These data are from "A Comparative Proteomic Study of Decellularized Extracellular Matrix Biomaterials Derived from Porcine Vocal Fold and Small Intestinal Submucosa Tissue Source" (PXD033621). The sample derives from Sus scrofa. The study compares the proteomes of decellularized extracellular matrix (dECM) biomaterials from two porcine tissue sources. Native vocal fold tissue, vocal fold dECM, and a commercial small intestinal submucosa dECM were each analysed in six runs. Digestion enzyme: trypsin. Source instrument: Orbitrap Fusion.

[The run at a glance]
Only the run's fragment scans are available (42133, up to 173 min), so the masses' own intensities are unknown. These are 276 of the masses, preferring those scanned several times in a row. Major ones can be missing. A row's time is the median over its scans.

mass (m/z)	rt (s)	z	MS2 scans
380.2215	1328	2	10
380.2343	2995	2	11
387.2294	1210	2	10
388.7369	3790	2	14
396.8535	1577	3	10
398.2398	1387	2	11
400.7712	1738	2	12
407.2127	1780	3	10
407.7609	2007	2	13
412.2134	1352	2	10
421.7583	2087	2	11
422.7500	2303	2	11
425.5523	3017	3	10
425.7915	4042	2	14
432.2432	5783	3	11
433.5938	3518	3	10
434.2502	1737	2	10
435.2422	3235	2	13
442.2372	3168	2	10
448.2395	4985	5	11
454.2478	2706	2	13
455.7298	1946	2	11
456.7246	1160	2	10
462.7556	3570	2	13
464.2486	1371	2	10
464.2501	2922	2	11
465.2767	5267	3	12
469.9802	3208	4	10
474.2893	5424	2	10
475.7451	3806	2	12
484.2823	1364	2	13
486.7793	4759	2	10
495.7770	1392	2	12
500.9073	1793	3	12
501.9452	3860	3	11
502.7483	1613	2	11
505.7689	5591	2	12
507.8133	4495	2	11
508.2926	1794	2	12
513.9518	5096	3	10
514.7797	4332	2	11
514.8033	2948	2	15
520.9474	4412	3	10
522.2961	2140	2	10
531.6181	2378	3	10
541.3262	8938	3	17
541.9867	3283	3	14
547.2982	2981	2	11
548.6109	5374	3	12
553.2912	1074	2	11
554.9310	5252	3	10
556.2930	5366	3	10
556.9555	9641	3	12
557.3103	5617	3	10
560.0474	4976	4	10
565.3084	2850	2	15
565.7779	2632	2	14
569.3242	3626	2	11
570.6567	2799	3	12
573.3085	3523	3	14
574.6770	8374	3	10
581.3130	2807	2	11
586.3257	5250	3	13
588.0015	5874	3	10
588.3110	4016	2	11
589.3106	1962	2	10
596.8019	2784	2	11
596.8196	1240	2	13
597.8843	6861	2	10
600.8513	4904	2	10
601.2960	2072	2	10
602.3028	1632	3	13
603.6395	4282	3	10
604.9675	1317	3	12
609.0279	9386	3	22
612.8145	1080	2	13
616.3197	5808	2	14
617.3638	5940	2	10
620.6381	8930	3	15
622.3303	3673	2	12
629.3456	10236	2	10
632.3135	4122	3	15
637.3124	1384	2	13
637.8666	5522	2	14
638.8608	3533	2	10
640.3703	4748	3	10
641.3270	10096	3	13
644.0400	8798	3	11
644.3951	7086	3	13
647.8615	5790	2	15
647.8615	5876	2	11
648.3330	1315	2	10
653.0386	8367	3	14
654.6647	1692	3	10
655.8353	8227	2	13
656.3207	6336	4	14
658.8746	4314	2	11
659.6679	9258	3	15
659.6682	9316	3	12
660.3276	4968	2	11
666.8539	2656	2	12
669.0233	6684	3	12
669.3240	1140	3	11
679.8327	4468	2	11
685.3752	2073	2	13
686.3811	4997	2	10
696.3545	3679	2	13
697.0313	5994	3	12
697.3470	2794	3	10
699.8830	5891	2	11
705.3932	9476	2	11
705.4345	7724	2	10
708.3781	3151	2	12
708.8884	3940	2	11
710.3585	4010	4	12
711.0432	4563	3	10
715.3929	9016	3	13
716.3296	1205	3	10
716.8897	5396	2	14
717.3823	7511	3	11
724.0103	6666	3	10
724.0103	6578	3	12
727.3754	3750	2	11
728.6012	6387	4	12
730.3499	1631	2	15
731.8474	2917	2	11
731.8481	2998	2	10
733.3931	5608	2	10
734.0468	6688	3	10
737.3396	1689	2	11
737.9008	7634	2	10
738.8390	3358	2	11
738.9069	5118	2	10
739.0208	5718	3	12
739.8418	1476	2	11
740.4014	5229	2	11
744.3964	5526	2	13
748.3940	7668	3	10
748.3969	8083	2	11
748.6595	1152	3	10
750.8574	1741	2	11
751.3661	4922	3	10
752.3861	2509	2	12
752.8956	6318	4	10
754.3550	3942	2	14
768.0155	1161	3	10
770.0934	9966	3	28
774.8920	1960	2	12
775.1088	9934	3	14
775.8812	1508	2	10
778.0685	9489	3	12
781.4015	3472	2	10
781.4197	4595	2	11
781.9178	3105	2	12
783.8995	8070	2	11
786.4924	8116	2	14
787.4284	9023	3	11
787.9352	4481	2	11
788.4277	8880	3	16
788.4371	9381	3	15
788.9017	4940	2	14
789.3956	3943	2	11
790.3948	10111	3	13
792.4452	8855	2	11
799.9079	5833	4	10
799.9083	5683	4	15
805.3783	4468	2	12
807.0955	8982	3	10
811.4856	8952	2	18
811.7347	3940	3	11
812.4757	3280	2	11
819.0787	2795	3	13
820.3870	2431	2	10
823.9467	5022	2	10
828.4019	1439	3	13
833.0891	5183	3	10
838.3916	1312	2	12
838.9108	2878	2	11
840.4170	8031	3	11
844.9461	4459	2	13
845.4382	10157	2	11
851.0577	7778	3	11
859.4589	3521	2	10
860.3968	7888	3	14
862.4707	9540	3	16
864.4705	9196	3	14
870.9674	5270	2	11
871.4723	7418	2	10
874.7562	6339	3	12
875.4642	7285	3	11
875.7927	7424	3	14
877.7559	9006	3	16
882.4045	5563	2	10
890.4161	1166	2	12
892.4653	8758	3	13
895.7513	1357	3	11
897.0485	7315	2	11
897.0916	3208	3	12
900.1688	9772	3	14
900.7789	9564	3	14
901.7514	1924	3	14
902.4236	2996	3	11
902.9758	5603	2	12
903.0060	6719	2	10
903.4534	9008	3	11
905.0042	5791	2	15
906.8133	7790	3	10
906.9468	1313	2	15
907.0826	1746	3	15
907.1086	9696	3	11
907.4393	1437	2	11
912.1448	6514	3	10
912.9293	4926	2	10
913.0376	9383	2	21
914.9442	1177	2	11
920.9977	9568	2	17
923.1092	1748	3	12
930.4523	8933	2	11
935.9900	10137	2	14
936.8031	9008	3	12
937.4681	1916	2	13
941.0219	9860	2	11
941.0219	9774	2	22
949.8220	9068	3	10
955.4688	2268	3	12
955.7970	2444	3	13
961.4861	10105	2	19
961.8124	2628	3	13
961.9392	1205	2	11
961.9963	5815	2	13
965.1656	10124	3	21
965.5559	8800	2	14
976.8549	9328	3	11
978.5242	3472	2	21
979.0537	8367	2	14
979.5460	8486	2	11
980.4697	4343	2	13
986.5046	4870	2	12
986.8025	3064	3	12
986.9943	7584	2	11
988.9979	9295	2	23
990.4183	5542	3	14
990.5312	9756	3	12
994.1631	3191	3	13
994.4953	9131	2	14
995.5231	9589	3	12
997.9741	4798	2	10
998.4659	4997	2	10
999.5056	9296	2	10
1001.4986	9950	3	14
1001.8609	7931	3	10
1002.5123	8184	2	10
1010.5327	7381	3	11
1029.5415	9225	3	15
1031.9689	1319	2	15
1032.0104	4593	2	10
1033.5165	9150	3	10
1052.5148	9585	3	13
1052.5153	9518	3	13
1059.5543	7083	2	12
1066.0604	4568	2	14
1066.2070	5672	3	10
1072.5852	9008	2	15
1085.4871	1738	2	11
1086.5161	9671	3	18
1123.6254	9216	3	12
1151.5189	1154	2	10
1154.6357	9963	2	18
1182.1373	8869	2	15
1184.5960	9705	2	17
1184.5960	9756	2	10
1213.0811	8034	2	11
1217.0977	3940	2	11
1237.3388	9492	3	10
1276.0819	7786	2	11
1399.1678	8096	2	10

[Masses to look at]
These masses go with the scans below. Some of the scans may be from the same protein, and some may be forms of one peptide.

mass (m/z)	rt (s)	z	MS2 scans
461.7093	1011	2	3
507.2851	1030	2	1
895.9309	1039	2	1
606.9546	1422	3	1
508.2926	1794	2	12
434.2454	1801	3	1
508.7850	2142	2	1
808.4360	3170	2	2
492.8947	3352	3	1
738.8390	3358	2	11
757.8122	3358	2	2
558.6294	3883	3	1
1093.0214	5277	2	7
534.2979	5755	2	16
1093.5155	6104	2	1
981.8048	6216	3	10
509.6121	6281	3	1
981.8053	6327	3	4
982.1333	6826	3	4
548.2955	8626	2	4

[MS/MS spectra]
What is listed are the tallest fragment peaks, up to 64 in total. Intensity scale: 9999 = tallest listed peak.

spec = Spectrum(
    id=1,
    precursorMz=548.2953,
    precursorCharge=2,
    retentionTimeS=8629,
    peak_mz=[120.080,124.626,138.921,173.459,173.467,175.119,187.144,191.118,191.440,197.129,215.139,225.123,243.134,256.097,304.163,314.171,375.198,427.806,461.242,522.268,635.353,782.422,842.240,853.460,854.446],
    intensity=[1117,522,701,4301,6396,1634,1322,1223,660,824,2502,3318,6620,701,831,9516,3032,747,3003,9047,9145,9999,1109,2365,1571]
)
Proposed peptide: (+27.99)-TLAFLFAER 90%
Fragment ions: 120.080 imm. F; 175.119 y1; 215.139 a2; 225.123 b2-18; 243.134 b2; 304.163 y2; 314.171 b3; 375.198 y3; 461.242 b4; 522.268 y4; 635.353 y5; 782.422 y6; 853.460 y7

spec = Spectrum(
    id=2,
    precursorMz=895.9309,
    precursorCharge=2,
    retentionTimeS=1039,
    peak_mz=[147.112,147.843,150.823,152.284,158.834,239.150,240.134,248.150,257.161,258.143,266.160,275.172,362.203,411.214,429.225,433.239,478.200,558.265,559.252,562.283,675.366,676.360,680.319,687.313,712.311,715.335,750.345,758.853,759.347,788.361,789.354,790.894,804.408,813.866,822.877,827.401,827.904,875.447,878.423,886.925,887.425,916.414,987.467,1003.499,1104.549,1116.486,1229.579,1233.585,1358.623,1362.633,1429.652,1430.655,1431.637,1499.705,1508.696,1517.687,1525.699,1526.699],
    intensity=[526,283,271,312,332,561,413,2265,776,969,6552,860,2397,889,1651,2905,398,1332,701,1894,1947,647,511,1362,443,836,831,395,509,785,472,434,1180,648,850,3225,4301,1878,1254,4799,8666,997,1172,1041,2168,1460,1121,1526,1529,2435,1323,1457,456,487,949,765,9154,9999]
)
Proposed peptide: HKYEETQAELEASQK 99%
Fragment ions: 147.112 y1; 248.150 b2-18; 257.161 y2-18; 258.143 y2-17; 266.160 b2; 275.172 y2; 362.203 y3; 411.214 b3-18; 429.225 b3; 433.239 y4; 558.265 b4; 562.283 y5; 675.366 y6; 687.313 b5; 715.335 b12^2; 750.345 b13-17^2; 758.853 b13^2; 788.361 b6; 804.408 y7; 813.866 b14-18^2; 822.877 b14^2; 827.401 y14^2; 827.904 y14^2+i; 875.447 y8; 886.925 parent-18^2; 887.425 parent-17^2; 916.414 b7; 1003.499 y9; 1104.549 y10; 1116.486 b9; 1229.579 b10; 1233.585 y11; 1358.623 b11; 1362.633 y12; 1429.652 b12; 1430.655 b12+i; 1525.699 y13; 1526.699 y13+i

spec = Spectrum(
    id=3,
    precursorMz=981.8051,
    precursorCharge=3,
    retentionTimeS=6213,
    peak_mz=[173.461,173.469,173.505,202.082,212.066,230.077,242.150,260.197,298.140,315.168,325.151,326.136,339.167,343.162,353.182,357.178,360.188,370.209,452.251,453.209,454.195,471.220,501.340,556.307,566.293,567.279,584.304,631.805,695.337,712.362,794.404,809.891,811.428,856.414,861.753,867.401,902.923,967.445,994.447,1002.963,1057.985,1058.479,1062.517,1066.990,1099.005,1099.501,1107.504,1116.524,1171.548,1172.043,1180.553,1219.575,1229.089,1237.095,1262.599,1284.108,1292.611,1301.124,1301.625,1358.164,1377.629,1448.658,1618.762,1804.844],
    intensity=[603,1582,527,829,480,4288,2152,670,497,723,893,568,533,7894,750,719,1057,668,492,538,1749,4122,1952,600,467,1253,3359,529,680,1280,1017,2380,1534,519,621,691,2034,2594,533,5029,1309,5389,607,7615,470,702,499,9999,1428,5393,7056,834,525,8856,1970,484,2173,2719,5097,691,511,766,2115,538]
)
Proposed peptide: NDLQLQVQAEADGLADAEERC(+58.01)DQLIK 99%
Fragment ions: 202.082 a2; 212.066 b2-18; 230.077 b2; 242.150 int LQ; 260.197 y2; 315.168 a3; 325.151 b3-18; 326.136 b3-17; 343.162 b3; 357.178 int DLQ; 370.209 int QLQ; 453.209 b4-18; 454.195 b4-17; 471.220 b4; 501.340 y4; 556.307 a5; 566.293 b5-18; 567.279 b5-17; 584.304 b5; 631.805 y10^2; 695.337 b6-17; 712.362 b6; 794.404 b7-17; 809.891 y14^2; 811.428 b7; 867.401 y15^2; 902.923 y16^2; 967.445 y17^2; 994.447 y18-17^2; 1002.963 y18^2; 1057.985 y19-18^2; 1058.479 y19-17^2; 1062.517 y8; 1066.990 y19^2; 1116.524 y20^2; 1171.548 y21-18^2; 1172.043 y21-17^2; 1180.553 y21^2; 1237.095 y22^2; 1262.599 y10; 1292.611 y23-17^2; 1301.124 y23^2; 1301.625 y23^2+i; 1377.629 y11; 1448.658 y12; 1618.762 y14; 1804.844 y16

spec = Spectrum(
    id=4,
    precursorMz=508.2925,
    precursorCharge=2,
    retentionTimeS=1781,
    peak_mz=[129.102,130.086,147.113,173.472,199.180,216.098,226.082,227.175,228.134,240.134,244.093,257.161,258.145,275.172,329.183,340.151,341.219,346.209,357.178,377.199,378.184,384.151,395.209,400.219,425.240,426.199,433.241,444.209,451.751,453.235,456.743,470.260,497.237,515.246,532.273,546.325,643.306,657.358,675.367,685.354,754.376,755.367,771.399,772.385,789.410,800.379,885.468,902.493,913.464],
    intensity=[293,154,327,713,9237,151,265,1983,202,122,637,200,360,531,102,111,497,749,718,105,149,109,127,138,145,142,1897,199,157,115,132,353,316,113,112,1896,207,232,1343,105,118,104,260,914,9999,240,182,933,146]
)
Proposed peptide: LINELSAQK 99%
Fragment ions: 129.102 y1-18; 130.086 y1-17; 147.113 y1; 199.180 a2; 216.098 int NE-28; 226.082 int NE-18; 227.175 b2; 228.134 int IN; 244.093 int NE; 257.161 y2-18; 258.145 y2-17; 275.172 y2; 329.183 y3-17; 341.219 b3; 346.209 y3; 357.178 int INE; 395.209 y7^2; 400.219 int LSAQ; 433.241 y4; 444.209 int NELS; 451.751 y8^2; 453.235 b4-17; 470.260 b4; 546.325 y5; 657.358 y6-18; 675.367 y6; 771.399 y7-18; 772.385 y7-17; 789.410 y7; 885.468 y8-17; 902.493 y8

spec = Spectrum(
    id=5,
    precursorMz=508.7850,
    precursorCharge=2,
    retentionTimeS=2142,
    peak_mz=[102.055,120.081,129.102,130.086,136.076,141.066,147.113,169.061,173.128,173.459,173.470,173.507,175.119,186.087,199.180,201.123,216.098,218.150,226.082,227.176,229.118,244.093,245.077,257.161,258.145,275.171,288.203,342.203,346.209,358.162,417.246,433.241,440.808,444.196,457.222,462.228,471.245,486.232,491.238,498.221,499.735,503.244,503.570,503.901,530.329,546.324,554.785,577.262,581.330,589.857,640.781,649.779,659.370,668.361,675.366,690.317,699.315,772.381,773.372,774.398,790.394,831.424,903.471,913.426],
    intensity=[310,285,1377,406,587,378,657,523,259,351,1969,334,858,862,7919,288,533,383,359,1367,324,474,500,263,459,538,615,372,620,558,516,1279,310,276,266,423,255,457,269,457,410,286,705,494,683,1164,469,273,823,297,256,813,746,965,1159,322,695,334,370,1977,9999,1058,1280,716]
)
Relative to scan 4, the neutral mass is about 0.99 Da heavier. The peaks in common include scan 4's b2, y1, y2, y3, y4, y5 and y6. Moved by the same mass: that scan's b3 to 342.203, b4 to 471.245, y7 to 790.394, y8 to 903.471.
Proposed peptide: LIN(+0.98)ELSAQK 99%
Fragment ions: 102.055 imm. E; 129.102 y1-18; 130.086 y1-17; 147.113 y1; 173.128 int LS-28; 199.180 a2; 201.123 int LS; 227.176 b2; 229.118 int IN(+0.98); 245.077 int N(+0.98)E; 257.161 y2-18; 258.145 y2-17; 275.171 y2; 342.203 b3; 346.209 y3; 358.162 int IN(+0.98)E; 433.241 y4; 471.245 b4; 546.324 y5; 675.366 y6; 772.381 y7-18; 773.372 y7-17; 790.394 y7; 903.471 y8

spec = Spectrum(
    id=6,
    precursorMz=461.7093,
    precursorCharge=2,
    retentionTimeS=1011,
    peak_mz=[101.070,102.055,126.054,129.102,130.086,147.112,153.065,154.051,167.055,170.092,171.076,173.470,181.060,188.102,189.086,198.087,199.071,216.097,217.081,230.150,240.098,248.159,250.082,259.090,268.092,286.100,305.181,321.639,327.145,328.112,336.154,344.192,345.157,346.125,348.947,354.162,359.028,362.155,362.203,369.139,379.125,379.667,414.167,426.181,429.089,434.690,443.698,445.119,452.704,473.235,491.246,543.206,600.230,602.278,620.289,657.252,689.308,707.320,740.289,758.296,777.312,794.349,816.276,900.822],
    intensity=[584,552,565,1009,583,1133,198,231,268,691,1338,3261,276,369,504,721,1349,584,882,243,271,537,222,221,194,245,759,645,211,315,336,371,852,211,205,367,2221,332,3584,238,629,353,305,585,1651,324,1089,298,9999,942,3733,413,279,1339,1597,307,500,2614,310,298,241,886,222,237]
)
Proposed peptide: QSSEEGGTK 99%
Fragment ions: 101.070 a1; 102.055 imm. E; 129.102 y1-18; 130.086 y1-17; 147.112 y1; 188.102 a2; 189.086 int SE-28; 198.087 b2-18; 199.071 b2-17; 216.097 b2; 217.081 int SE; 230.150 y2-18; 248.159 y2; 259.090 int EE; 286.100 b3-17; 305.181 y3; 328.112 int SEE-18; 344.192 y4-18; 345.157 y7-18^2; 346.125 int SEE; 354.162 y7^2; 362.203 y4; 414.167 b4-18; 452.704 parent-18^2; 473.235 y5-18; 491.246 y5; 543.206 b5-18; 600.230 b6-18; 602.278 y6-18; 620.289 y6; 657.252 b7-18; 689.308 y7-18; 707.320 y7; 758.296 b8-18; 794.349 y8

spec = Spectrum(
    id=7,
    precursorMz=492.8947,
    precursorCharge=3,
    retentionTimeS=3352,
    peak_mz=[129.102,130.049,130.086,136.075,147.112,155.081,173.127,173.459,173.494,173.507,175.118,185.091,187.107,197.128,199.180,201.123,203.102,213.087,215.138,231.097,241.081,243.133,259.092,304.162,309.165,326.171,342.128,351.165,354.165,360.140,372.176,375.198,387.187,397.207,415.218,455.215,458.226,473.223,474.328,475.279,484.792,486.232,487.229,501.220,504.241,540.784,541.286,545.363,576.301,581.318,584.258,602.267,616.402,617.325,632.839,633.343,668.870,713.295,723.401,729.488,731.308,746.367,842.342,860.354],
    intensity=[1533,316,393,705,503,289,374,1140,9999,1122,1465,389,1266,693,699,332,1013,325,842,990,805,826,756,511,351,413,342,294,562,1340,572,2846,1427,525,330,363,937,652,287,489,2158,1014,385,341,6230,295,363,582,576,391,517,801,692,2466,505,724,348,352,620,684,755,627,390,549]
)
Proposed peptide: TEELEEEIEAER 99%
Fragment ions: 175.118 y1; 203.102 a2; 213.087 b2-18; 231.097 b2; 304.162 y2; 309.165 y5^2; 342.128 b3-18; 354.165 int EEL-18; 360.140 b3; 372.176 int EEL; 375.198 y3; 455.215 b4-18; 473.223 b4; 486.232 y4-18; 501.220 int EELE; 504.241 y4; 584.258 b5-18; 602.267 b5; 617.325 y5; 713.295 b6-18; 731.308 b6; 746.367 y6; 842.342 b7-18; 860.354 b7

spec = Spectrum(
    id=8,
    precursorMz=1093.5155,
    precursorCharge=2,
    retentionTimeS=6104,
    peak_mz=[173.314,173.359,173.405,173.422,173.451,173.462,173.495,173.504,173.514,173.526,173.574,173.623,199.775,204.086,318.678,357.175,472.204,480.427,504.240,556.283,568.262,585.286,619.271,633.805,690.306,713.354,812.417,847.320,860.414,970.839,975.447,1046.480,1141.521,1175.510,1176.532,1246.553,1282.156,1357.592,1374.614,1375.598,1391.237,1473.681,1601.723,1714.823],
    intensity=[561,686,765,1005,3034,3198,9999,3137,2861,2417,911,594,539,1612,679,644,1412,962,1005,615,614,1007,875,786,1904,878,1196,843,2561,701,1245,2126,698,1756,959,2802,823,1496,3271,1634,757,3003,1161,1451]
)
Proposed peptide: N(+0.98)DLQLQVQAEADGLADAEER 90%; else NDLQ(+0.98)LQVQAEADGLADAEER 5%
Fragment ions, taking the likeliest candidate: 357.175 int DLQ; 472.204 b4; 504.240 y4; 568.262 b5-17; 585.286 b5; 619.271 y5; 690.306 y6; 713.354 b6; 812.417 b7; 860.414 y8; 975.447 y9; 1046.480 y10; 1175.510 y11; 1246.553 y12; 1357.592 y13-17; 1374.614 y13; 1473.681 y14; 1601.723 y15; 1714.823 y16

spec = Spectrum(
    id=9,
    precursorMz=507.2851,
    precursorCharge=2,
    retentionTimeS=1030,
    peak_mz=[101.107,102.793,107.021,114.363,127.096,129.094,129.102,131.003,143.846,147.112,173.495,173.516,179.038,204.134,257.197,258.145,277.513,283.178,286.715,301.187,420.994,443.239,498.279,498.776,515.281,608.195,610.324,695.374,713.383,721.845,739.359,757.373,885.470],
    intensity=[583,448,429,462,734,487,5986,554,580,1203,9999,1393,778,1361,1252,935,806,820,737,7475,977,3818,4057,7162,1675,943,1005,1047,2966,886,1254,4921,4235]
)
Proposed peptide: KKEEPTPGK 99%
Fragment ions: 101.107 a1; 129.102 y1-18; 147.112 y1; 204.134 y2; 257.197 b2; 258.145 b4^2; 283.178 y3-18; 301.187 y3; 443.239 y8^2; 498.279 parent-18^2; 498.776 parent-17^2; 515.281 b4; 610.324 y6-18; 695.374 b6-18; 713.383 b6; 739.359 y7-18; 757.373 y7; 885.470 y8

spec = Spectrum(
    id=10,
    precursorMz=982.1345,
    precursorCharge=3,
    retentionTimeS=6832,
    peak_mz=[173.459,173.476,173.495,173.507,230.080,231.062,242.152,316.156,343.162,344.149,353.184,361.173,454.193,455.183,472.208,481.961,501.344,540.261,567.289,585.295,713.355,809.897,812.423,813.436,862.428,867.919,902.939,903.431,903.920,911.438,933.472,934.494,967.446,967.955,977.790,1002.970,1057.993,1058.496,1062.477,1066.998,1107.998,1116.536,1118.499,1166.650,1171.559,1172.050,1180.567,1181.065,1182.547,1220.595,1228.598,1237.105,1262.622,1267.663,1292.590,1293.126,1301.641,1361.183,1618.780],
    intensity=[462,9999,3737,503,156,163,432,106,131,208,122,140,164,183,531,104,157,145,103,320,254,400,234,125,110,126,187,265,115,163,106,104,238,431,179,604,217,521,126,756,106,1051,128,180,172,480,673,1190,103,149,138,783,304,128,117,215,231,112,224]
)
Against scan 3, this peptide measures about 0.99 Da heavier. Recurring here: scan 3's y14^2, y16^2, y17^2, y18^2, y19^2, y20^2, y21^2 and y22^2. Moved by the same mass: scan 3's b2 to 231.062, b3 to 344.149, b4 to 472.208, b5 to 585.295, b6 to 713.355.
Proposed peptide: N(+0.98)DLQLQVQAEADGLADAEERC(+58.01)DQLIK 80%; else NDLQ(+0.98)LQVQAEADGLADAEERC(+58.01)DQLIK 20%
Fragment ions, taking the likeliest candidate: 231.062 b2; 242.152 int GLA; 316.156 a3; 344.149 b3; 454.193 b4-18; 455.183 b4-17; 472.208 b4; 501.344 y4; 567.289 b5-18; 585.295 b5; 713.355 b6; 809.897 y14^2; 812.423 b7; 902.939 y16^2; 967.446 y17^2; 967.955 y17^2+i; 1002.970 y18^2; 1057.993 y19-18^2; 1058.496 y19-17^2; 1066.998 y19^2; 1116.536 y20^2; 1171.559 y21-18^2; 1172.050 y21-17^2; 1180.567 y21^2; 1181.065 y21^2+i; 1228.598 y22-17^2; 1237.105 y22^2; 1262.622 y10; 1618.780 y14

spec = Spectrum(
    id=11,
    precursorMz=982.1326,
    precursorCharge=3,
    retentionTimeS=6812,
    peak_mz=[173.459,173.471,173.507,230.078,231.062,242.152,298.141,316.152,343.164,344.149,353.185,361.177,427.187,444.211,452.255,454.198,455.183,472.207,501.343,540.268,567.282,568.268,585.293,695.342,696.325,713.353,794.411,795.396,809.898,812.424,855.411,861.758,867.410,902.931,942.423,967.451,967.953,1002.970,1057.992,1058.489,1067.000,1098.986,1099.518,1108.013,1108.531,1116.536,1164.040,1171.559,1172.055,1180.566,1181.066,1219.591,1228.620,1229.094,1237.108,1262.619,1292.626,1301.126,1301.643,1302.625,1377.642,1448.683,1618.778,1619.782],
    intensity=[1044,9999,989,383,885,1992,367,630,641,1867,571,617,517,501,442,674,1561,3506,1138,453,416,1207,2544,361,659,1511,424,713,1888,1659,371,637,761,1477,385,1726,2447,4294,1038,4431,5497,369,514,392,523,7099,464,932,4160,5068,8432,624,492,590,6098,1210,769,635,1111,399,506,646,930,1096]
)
Against scan 3, this peptide measures about 0.98 Da heavier. Shared peaks include that scan's y16^2, y17^2, y18^2, y19^2, y20^2, y21^2, y22^2 and y23^2. Moved by the same mass: scan 3's b2 to 231.062, b3 to 344.149, b4 to 472.207, b5 to 585.293, b6 to 713.353.
Proposed peptide: N(+0.98)DLQLQVQAEADGLADAEERC(+58.01)DQLIK 95%
Fragment ions: 231.062 b2; 242.152 int LQ; 316.152 a3; 344.149 b3; 444.211 a4; 454.198 b4-18; 455.183 b4-17; 472.207 b4; 501.343 y4; 567.282 b5-18; 568.268 b5-17; 585.293 b5; 695.342 b6-18; 696.325 b6-17; 713.353 b6; 794.411 b7-18; 795.396 b7-17; 809.898 y14^2; 812.424 b7; 867.410 y15^2; 902.931 y16^2; 967.451 y17^2; 967.953 y17^2+i; 1002.970 y18^2; 1057.992 y19-18^2; 1058.489 y19-17^2; 1067.000 y19^2; 1108.013 y20-17^2; 1116.536 y20^2; 1171.559 y21-18^2; 1172.055 y21-17^2; 1180.566 y21^2; 1181.066 y21^2+i; 1237.108 y22^2; 1262.619 y10; 1292.626 y23-17^2; 1301.126 y23^2; 1377.642 y11; 1448.683 y12; 1618.778 y14; 1619.782 y14+i

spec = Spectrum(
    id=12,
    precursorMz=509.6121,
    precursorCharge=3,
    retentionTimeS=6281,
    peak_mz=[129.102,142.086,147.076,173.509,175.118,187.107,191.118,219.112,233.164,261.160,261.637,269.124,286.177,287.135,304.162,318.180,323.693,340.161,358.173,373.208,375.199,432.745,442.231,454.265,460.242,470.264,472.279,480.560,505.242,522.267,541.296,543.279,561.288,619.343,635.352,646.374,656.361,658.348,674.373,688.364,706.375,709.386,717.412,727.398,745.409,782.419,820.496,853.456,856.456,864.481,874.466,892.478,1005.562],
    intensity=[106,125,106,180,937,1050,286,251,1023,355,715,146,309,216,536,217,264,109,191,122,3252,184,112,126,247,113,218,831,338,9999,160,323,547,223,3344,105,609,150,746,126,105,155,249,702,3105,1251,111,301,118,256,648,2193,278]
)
Compared with scan 1, the neutral mass is about 431.24 Da heavier. Recurring here: scan 1's y1, y2, y3, y4, y5, y6 and y7. Moved by the same mass: that scan's b2 to 674.373 (b6 here), b3 to 745.409 (b7 here), b4 to 892.478 (b8 here).
Proposed peptide: SSVK(+58.01)TLAFLFAER 70%
Fragment ions: 147.076 a2; 175.118 y1; 187.107 int SV; 191.118 int AF-28; 219.112 int AF; 233.164 int FL-28; 261.160 int FL; 261.637 y4^2; 286.177 int VK(+58.01); 287.135 y2-17; 304.162 y2; 318.180 y5^2; 358.173 y3-17; 373.208 b7^2; 375.199 y3; 442.231 b4-18; 460.242 b4; 472.279 int K(+58.01)TLA; 505.242 y4-17; 522.267 y4; 543.279 b5-18; 561.288 b5; 635.352 y5; 646.374 a6; 656.361 b6-18; 674.373 b6; 717.412 a7; 727.398 b7-18; 745.409 b7; 782.419 y6; 853.456 y7; 864.481 a8; 874.466 b8-18; 892.478 b8; 1005.562 b9

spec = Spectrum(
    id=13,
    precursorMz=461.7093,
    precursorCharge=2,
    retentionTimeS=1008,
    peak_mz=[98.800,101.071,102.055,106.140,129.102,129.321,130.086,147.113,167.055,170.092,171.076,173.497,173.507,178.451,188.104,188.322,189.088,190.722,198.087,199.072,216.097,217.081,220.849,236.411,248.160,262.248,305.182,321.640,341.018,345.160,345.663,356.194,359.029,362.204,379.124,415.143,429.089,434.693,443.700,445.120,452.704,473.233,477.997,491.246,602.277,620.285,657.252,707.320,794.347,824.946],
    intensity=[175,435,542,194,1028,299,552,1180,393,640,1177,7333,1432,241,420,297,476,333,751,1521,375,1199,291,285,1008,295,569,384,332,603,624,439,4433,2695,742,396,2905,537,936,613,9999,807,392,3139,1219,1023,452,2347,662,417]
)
The same precursor as scan 6 and at about the same time. Shared peaks include that scan's y1, y2, y3, y4, y5, y6, y7 and y8.
Proposed peptide: QSSEEGGTK 99%
Fragment ions: 101.071 a1; 102.055 imm. E; 129.102 y1-18; 130.086 y1-17; 147.113 y1; 188.104 a2; 189.088 int SE-28; 198.087 b2-18; 199.072 b2-17; 216.097 b2; 217.081 int SE; 248.160 y2; 305.182 y3; 345.160 y7-18^2; 362.204 y4; 415.143 b4-17; 452.704 parent-18^2; 473.233 y5-18; 491.246 y5; 602.277 y6-18; 620.285 y6; 657.252 b7-18; 707.320 y7; 794.347 y8

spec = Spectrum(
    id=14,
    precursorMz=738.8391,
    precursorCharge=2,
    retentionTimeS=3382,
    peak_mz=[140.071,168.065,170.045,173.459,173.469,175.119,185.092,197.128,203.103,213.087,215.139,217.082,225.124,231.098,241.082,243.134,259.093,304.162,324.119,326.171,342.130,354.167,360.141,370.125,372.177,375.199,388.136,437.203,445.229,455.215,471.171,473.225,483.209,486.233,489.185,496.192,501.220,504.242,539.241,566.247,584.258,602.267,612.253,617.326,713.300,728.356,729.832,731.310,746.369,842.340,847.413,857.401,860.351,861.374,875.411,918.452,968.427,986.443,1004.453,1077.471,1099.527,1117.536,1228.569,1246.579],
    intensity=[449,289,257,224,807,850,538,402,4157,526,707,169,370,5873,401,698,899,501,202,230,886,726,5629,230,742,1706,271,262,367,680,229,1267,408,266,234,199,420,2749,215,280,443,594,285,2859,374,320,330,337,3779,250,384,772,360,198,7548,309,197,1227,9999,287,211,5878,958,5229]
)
The same neutral mass as scan 7, in a different charge state. The peaks in common include that scan's b6, b7, y1, y2, y3, y4, y5 and y6.
Proposed peptide: TEELEEEIEAER 99%
Fragment ions: 175.119 y1; 203.103 a2; 213.087 b2-18; 215.139 int EL-28; 225.124 int EL-18; 231.098 b2; 241.082 int EE-18; 243.134 int EL; 259.093 int EE; 304.162 y2; 342.130 b3-18; 354.167 int EEL-18; 360.141 b3; 370.125 int EEE-18; 372.177 int EEL; 375.199 y3; 388.136 int EEE; 445.229 a4; 455.215 b4-18; 473.225 b4; 486.233 y4-18; 501.220 int EELE; 504.242 y4; 584.258 b5-18; 602.267 b5; 617.326 y5; 713.300 b6-18; 728.356 y6-18; 729.832 parent-18^2; 731.310 b6; 746.369 y6; 842.340 b7-18; 857.401 y7-18; 860.351 b7; 875.411 y7; 986.443 y8-18; 1004.453 y8; 1099.527 y9-18; 1117.536 y9; 1228.569 y10-18; 1246.579 y10

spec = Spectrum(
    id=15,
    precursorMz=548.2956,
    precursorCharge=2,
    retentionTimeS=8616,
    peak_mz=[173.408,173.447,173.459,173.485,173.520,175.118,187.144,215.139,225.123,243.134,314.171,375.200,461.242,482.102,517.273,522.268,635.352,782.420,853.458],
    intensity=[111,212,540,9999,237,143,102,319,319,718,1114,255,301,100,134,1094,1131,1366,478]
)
The same precursor as scan 1 and at about the same time. Shared peaks include that scan's b3, b4, y1, y3, y4, y5, y6 and y7.
Proposed peptide: (+27.99)-TLAFLFAER 85%
Fragment ions: 175.118 y1; 215.139 a2; 225.123 b2-18; 243.134 b2; 314.171 b3; 375.200 y3; 461.242 b4; 522.268 y4; 635.352 y5; 782.420 y6; 853.458 y7

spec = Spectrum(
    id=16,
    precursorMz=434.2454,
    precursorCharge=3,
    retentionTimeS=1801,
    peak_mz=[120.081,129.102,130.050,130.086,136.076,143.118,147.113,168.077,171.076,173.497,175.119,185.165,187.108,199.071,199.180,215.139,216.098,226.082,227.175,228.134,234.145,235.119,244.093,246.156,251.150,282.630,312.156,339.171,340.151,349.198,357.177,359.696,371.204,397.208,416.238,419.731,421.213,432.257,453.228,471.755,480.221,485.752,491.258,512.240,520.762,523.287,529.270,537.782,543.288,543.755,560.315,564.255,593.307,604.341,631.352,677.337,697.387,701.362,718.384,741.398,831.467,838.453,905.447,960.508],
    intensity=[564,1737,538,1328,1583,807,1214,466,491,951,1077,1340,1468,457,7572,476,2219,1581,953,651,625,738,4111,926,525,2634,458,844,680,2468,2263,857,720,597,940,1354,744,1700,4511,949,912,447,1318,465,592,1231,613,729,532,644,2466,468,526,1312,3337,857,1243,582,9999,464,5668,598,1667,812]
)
Compared with scan 4, the neutral mass is about 285.14 Da heavier. Recurring here: scan 4's b2. Shifted by that mass: that scan's y1 to 432.257 (y3 here), y2 to 560.315 (y4 here), y3 to 631.352 (y5 here), y4 to 718.384 (y6 here), y5 to 831.467 (y7 here).
Proposed peptide: LINELSAQK(+58.01)AR 75%
Fragment ions: 175.119 y1; 199.180 a2; 216.098 int NE-28; 226.082 int NE-18; 227.175 b2; 228.134 int IN; 244.093 int NE; 246.156 y2; 357.177 int INE; 359.696 y6^2; 416.238 y7^2; 432.257 y3; 471.755 y8-18^2; 529.270 y9-17^2; 537.782 y9^2; 543.288 y4-17; 560.315 y4; 631.352 y5; 701.362 y6-17; 718.384 y6; 831.467 y7; 960.508 y8

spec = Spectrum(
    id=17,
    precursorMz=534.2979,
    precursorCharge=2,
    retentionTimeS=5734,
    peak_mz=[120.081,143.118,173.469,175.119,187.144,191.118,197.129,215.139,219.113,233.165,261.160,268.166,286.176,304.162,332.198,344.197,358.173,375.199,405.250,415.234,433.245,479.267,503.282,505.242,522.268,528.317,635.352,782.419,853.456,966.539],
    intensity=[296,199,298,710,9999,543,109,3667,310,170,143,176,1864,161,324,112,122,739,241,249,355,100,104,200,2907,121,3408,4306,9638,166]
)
Relative to scan 1, this peptide measures about 27.99 Da lighter. The peaks in common include scan 1's y1, y2, y3, y4, y5, y6 and y7. Shifted by that mass: that scan's b2 to 215.139, b3 to 286.176, b4 to 433.245.
Proposed peptide: TLAFLFAER 99%
Fragment ions: 120.081 imm. F; 175.119 y1; 187.144 a2; 191.118 int AF-28; 197.129 b2-18; 215.139 b2; 219.113 int AF; 233.165 int FL-28; 261.160 int FL; 268.166 b3-18; 286.176 b3; 304.162 y2; 332.198 int LAF; 358.173 y3-17; 375.199 y3; 405.250 a4; 415.234 b4-18; 433.245 b4; 479.267 int AFLF; 505.242 y4-17; 522.268 y4; 528.317 b5-18; 635.352 y5; 782.419 y6; 853.456 y7; 966.539 y8

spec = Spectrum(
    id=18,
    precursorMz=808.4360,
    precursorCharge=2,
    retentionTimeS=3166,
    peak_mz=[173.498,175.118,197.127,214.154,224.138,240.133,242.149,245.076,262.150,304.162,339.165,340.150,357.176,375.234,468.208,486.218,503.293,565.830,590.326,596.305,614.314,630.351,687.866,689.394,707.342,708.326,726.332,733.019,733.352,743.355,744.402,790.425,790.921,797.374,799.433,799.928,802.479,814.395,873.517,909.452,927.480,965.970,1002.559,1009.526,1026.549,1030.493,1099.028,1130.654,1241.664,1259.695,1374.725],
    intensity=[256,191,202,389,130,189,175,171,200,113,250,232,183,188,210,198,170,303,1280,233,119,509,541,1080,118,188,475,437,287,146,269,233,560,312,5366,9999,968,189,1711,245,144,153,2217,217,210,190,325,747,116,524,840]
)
Proposed peptide: QLDEKEALVSQLSR 99%
Fragment ions: 175.118 y1; 214.154 a2; 224.138 b2-18; 242.149 b2; 245.076 int DE; 262.150 y2; 339.165 b3-18; 340.150 b3-17; 357.176 b3; 375.234 y3; 468.208 b4-18; 486.218 b4; 503.293 y4; 565.830 y10^2; 590.326 y5; 596.305 b5-18; 614.314 b5; 630.351 y11^2; 687.866 y12^2; 689.394 y6; 726.332 b6-17; 743.355 b6; 744.402 y13^2; 797.374 b7-17; 799.433 parent-18^2; 799.928 parent-17^2; 802.479 y7; 814.395 b7; 873.517 y8; 927.480 b8; 1002.559 y9; 1009.526 b9-17; 1026.549 b9; 1130.654 y10; 1259.695 y11; 1374.725 y12

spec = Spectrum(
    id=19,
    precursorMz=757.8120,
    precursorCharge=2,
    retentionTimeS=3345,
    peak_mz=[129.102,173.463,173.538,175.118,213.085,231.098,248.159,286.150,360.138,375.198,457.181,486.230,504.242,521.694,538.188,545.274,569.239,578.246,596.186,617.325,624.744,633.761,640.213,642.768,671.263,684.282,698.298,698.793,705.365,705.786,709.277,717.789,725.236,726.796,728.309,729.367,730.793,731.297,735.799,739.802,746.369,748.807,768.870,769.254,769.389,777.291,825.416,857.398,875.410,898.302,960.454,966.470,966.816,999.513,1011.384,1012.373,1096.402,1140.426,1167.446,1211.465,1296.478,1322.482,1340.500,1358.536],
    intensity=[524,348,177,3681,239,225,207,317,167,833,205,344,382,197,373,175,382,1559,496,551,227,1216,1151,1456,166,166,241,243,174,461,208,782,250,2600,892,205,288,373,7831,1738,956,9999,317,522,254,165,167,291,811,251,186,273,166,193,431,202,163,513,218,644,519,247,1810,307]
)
Compared with scan 14, this peptide measures about 37.95 Da heavier. The peaks in common include scan 14's b2, b3, y1, y3, y4, y5, y6 and y7. Moved by the same mass: that scan's b5 to 640.213, b6 to 769.254, b7 to 898.302.
Proposed peptide: TEELEEEIEAER with a calcium ion in place of two protons (+37.947 Da); the site is not settled 90%
Fragment ions: 175.118 y1; 213.085 b2-18; 231.098 b2; 286.150 y2-18; 360.138 b3; 375.198 y3; 486.230 y4-18; 504.242 y4; 569.239 y9-18^2; 578.246 y9^2; 617.325 y5; 633.761 y10-18^2; 640.213 b5; 642.768 y10^2; 746.369 y6; 748.807 parent-18^2; 769.254 b6; 857.398 y7-18; 875.410 y7; 898.302 b7; 1011.384 b8; 1140.426 b9; 1211.465 b10; 1340.500 b11

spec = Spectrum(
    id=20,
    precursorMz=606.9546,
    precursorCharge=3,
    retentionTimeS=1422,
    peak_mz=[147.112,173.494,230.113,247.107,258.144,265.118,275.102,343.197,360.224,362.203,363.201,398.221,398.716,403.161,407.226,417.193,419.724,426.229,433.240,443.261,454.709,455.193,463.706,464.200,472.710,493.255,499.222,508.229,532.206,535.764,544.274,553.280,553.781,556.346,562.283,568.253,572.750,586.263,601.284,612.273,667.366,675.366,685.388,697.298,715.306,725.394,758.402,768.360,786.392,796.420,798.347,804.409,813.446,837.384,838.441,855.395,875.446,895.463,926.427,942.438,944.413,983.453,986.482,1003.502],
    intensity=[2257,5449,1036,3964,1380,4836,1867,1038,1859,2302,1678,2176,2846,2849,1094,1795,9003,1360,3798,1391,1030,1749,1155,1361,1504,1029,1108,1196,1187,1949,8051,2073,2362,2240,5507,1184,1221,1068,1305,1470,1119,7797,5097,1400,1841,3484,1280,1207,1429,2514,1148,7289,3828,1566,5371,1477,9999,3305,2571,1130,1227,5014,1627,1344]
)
Relative to scan 2, the neutral mass is about 27.99 Da heavier. The peaks in common include scan 2's y1, y3, y4, y5, y6, y7, y8 and y9. Shifted by that mass: that scan's b4 to 586.263, b5 to 715.306, b7 to 944.413.
Proposed peptide: (+27.99)-HKYEETQAELEASQK 65%; else HK(+27.99)YEETQAELEASQK 15%
Fragment ions, taking the likeliest candidate: 147.112 y1; 230.113 int TQ; 258.144 y2-17; 362.203 y3; 433.240 y4; 463.706 b7-18^2; 464.200 b7-17^2; 472.710 b7^2; 493.255 y9-18^2; 499.222 b8-18^2; 508.229 b8^2; 544.274 y5-18; 562.283 y5; 568.253 b4-18; 572.750 b9^2; 586.263 b4; 601.284 parent-17^3; 675.366 y6; 697.298 b5-18; 715.306 b5; 786.392 y7-18; 798.347 b6-18; 804.409 y7; 875.446 y8; 944.413 b7; 986.482 y9-17; 1003.502 y9

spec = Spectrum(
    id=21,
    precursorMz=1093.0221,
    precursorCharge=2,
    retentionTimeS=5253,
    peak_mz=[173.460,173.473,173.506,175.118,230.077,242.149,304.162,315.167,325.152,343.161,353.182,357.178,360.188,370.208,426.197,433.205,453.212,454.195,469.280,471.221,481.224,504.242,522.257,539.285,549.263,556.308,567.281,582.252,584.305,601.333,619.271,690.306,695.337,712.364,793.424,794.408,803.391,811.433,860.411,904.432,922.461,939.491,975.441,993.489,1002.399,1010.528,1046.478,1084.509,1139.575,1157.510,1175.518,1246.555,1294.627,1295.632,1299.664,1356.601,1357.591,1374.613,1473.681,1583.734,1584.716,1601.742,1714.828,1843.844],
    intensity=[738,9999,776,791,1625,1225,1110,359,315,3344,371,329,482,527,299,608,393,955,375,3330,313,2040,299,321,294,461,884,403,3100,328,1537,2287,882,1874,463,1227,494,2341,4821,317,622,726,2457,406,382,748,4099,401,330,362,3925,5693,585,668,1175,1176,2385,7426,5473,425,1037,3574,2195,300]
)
Compared with scan 8, the neutral mass is about 0.99 Da lighter. The peaks in common include scan 8's y9, y10, y11, y12, y13, y14, y15 and y16. Shifted by that mass: that scan's b4 to 471.221, b5 to 584.305, b6 to 712.364, b7 to 811.433.
Proposed peptide: NDLQLQVQAEADGLADAEER 99%
Fragment ions: 175.118 y1; 230.077 b2; 242.149 int LQ; 304.162 y2; 315.167 a3; 325.152 b3-18; 343.161 b3; 357.178 int DLQ; 370.208 int QLQ; 433.205 y3; 453.212 b4-18; 454.195 b4-17; 469.280 int QLQV; 471.221 b4; 504.242 y4; 556.308 a5; 567.281 b5-17; 584.305 b5; 619.271 y5; 690.306 y6; 695.337 b6-17; 712.364 b6; 793.424 b7-18; 794.408 b7-17; 803.391 y7; 811.433 b7; 860.411 y8; 922.461 b8-17; 939.491 b8; 975.441 y9; 1010.528 b9; 1046.478 y10; 1084.509 parent-17^2; 1139.575 b10; 1157.510 y11-18; 1175.518 y11; 1246.555 y12; 1356.601 y13-18; 1357.591 y13-17; 1374.613 y13; 1473.681 y14; 1583.734 y15-18; 1584.716 y15-17; 1601.742 y15; 1714.828 y16

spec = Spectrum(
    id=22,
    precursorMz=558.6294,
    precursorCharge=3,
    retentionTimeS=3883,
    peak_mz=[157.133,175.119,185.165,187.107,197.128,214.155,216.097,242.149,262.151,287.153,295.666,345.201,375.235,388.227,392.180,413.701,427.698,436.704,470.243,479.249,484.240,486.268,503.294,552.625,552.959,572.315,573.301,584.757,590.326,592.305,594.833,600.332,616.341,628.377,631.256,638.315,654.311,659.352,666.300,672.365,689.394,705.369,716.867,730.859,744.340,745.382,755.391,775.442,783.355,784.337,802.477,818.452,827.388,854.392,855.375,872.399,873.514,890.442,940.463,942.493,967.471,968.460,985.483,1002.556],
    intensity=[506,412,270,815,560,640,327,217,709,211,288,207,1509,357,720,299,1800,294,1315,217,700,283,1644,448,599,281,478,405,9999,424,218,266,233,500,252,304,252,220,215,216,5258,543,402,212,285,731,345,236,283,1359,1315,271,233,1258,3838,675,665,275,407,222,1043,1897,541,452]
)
Against scan 18, this peptide measures about 58.01 Da heavier. Shared peaks include scan 18's y2, y3, y4, y5, y6, y7, y8 and y9. Shifted by that mass, divided by the ion's charge: that scan's b7 to 872.399, b8 to 985.483, y10^2 to 594.833, y11^2 to 659.352, y12^2 to 716.867.
Proposed peptide: QLDEK(+58.01)EALVSQLSR 75%
Fragment ions: 175.119 y1; 187.107 int VS; 214.155 a2; 216.097 int SQ; 242.149 b2; 262.151 y2; 287.153 y5-17^2; 295.666 y5^2; 345.201 y6^2; 375.235 y3; 392.180 b6-18^2; 427.698 b7-18^2; 436.704 b7^2; 484.240 b8-18^2; 486.268 y4-17; 503.294 y4; 552.625 parent-18^3; 552.959 parent-18^3+i; 572.315 y5-18; 573.301 y5-17; 590.326 y5; 594.833 y10^2; 654.311 b5-18; 659.352 y11^2; 672.365 y6-17; 689.394 y6; 716.867 y12^2; 783.355 b6-18; 784.337 b6-17; 802.477 y7; 854.392 b7-18; 855.375 b7-17; 872.399 b7; 873.514 y8; 967.471 b8-18; 968.460 b8-17; 985.483 b8; 1002.556 y9

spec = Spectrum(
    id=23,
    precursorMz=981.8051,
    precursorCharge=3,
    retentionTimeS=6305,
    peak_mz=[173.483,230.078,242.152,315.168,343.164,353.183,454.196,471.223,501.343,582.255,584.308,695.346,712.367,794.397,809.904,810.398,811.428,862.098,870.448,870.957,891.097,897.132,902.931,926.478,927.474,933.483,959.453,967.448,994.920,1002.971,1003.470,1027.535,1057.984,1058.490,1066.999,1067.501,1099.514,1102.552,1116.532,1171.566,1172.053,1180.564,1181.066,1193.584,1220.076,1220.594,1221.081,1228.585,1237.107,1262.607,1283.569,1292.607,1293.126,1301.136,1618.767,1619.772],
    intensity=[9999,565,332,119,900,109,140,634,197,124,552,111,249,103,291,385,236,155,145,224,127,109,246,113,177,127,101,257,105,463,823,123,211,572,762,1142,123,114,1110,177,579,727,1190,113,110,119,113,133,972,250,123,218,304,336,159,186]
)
The same precursor as scan 3, but 2 min later. Recurring here: that scan's y16^2, y17^2, y18^2, y19^2, y20^2, y21^2, y22^2 and y23^2.
Proposed peptide: NDLQLQVQAEADGLADAEERC(+58.01)DQLIK 99%
Fragment ions: 230.078 b2; 242.152 int LQ; 315.168 a3; 343.164 b3; 454.196 b4-17; 471.223 b4; 501.343 y4; 584.308 b5; 695.346 b6-17; 712.367 b6; 902.931 y16^2; 933.483 y7; 967.448 y17^2; 1002.971 y18^2; 1003.470 y18^2+i; 1057.984 y19-18^2; 1058.490 y19-17^2; 1066.999 y19^2; 1067.501 y19^2+i; 1116.532 y20^2; 1171.566 y21-18^2; 1172.053 y21-17^2; 1180.564 y21^2; 1181.066 y21^2+i; 1193.584 b11-17; 1228.585 y22-17^2; 1237.107 y22^2; 1262.607 y10; 1301.136 y23^2

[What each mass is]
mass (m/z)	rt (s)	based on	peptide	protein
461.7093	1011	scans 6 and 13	QSSEEGGTK	MYH4
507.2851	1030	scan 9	KKEEPTPGK	MYH4
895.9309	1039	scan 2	HKYEETQAELEASQK	MYH4
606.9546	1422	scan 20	(+27.99)-HKYEETQAELEASQK (uncertain)	MYH4, if the peptide is right
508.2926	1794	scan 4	LINELSAQK	MYH4
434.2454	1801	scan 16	LINELSAQK(+58.01)AR (uncertain)	MYH4, if the peptide is right
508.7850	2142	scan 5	LIN(+0.98)ELSAQK	MYH4
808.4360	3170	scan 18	QLDEKEALVSQLSR	MYH4 (or a close relative)
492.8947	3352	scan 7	TEELEEEIEAER	MYH4
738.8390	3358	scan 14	TEELEEEIEAER	MYH4
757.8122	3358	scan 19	TEELEEEIEAER with a calcium ion in place of two protons (+37.947 Da) (unlocalised)	MYH4
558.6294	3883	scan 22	QLDEK(+58.01)EALVSQLSR (uncertain)	MYH4 (or a close relative), if the peptide is right
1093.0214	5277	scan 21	NDLQLQVQAEADGLADAEER	MYH4
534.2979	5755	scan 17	TLAFLFAER	MYH4
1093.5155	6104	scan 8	N(+0.98)DLQLQVQAEADGLADAEER (site uncertain)	MYH4
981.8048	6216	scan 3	NDLQLQVQAEADGLADAEERC(+58.01)DQLIK	MYH4
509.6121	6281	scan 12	SSVK(+58.01)TLAFLFAER (uncertain)	MYH4, if the peptide is right
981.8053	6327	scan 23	NDLQLQVQAEADGLADAEERC(+58.01)DQLIK	MYH4
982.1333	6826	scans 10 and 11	N(+0.98)DLQLQVQAEADGLADAEERC(+58.01)DQLIK	MYH4
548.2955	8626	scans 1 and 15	(+27.99)-TLAFLFAER	MYH4

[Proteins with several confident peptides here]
- Scans 1, 2, 3, 4, 5, 6, 7, 8, 9, 10, 11, 13, 14, 15, 17, 18, 19, 21 and 23: 9 peptides of Myosin-4 (MYH4, Q9TV62). These scans cover residues 206-214, 619-636, 887-912, 1117-1128, 1271-1279, 1292-1305 and 1460-1474 of its 1937 residues. 1 of the peptides could also come from a close relative. Scans 12, 16, 20 and 22 may belong here too.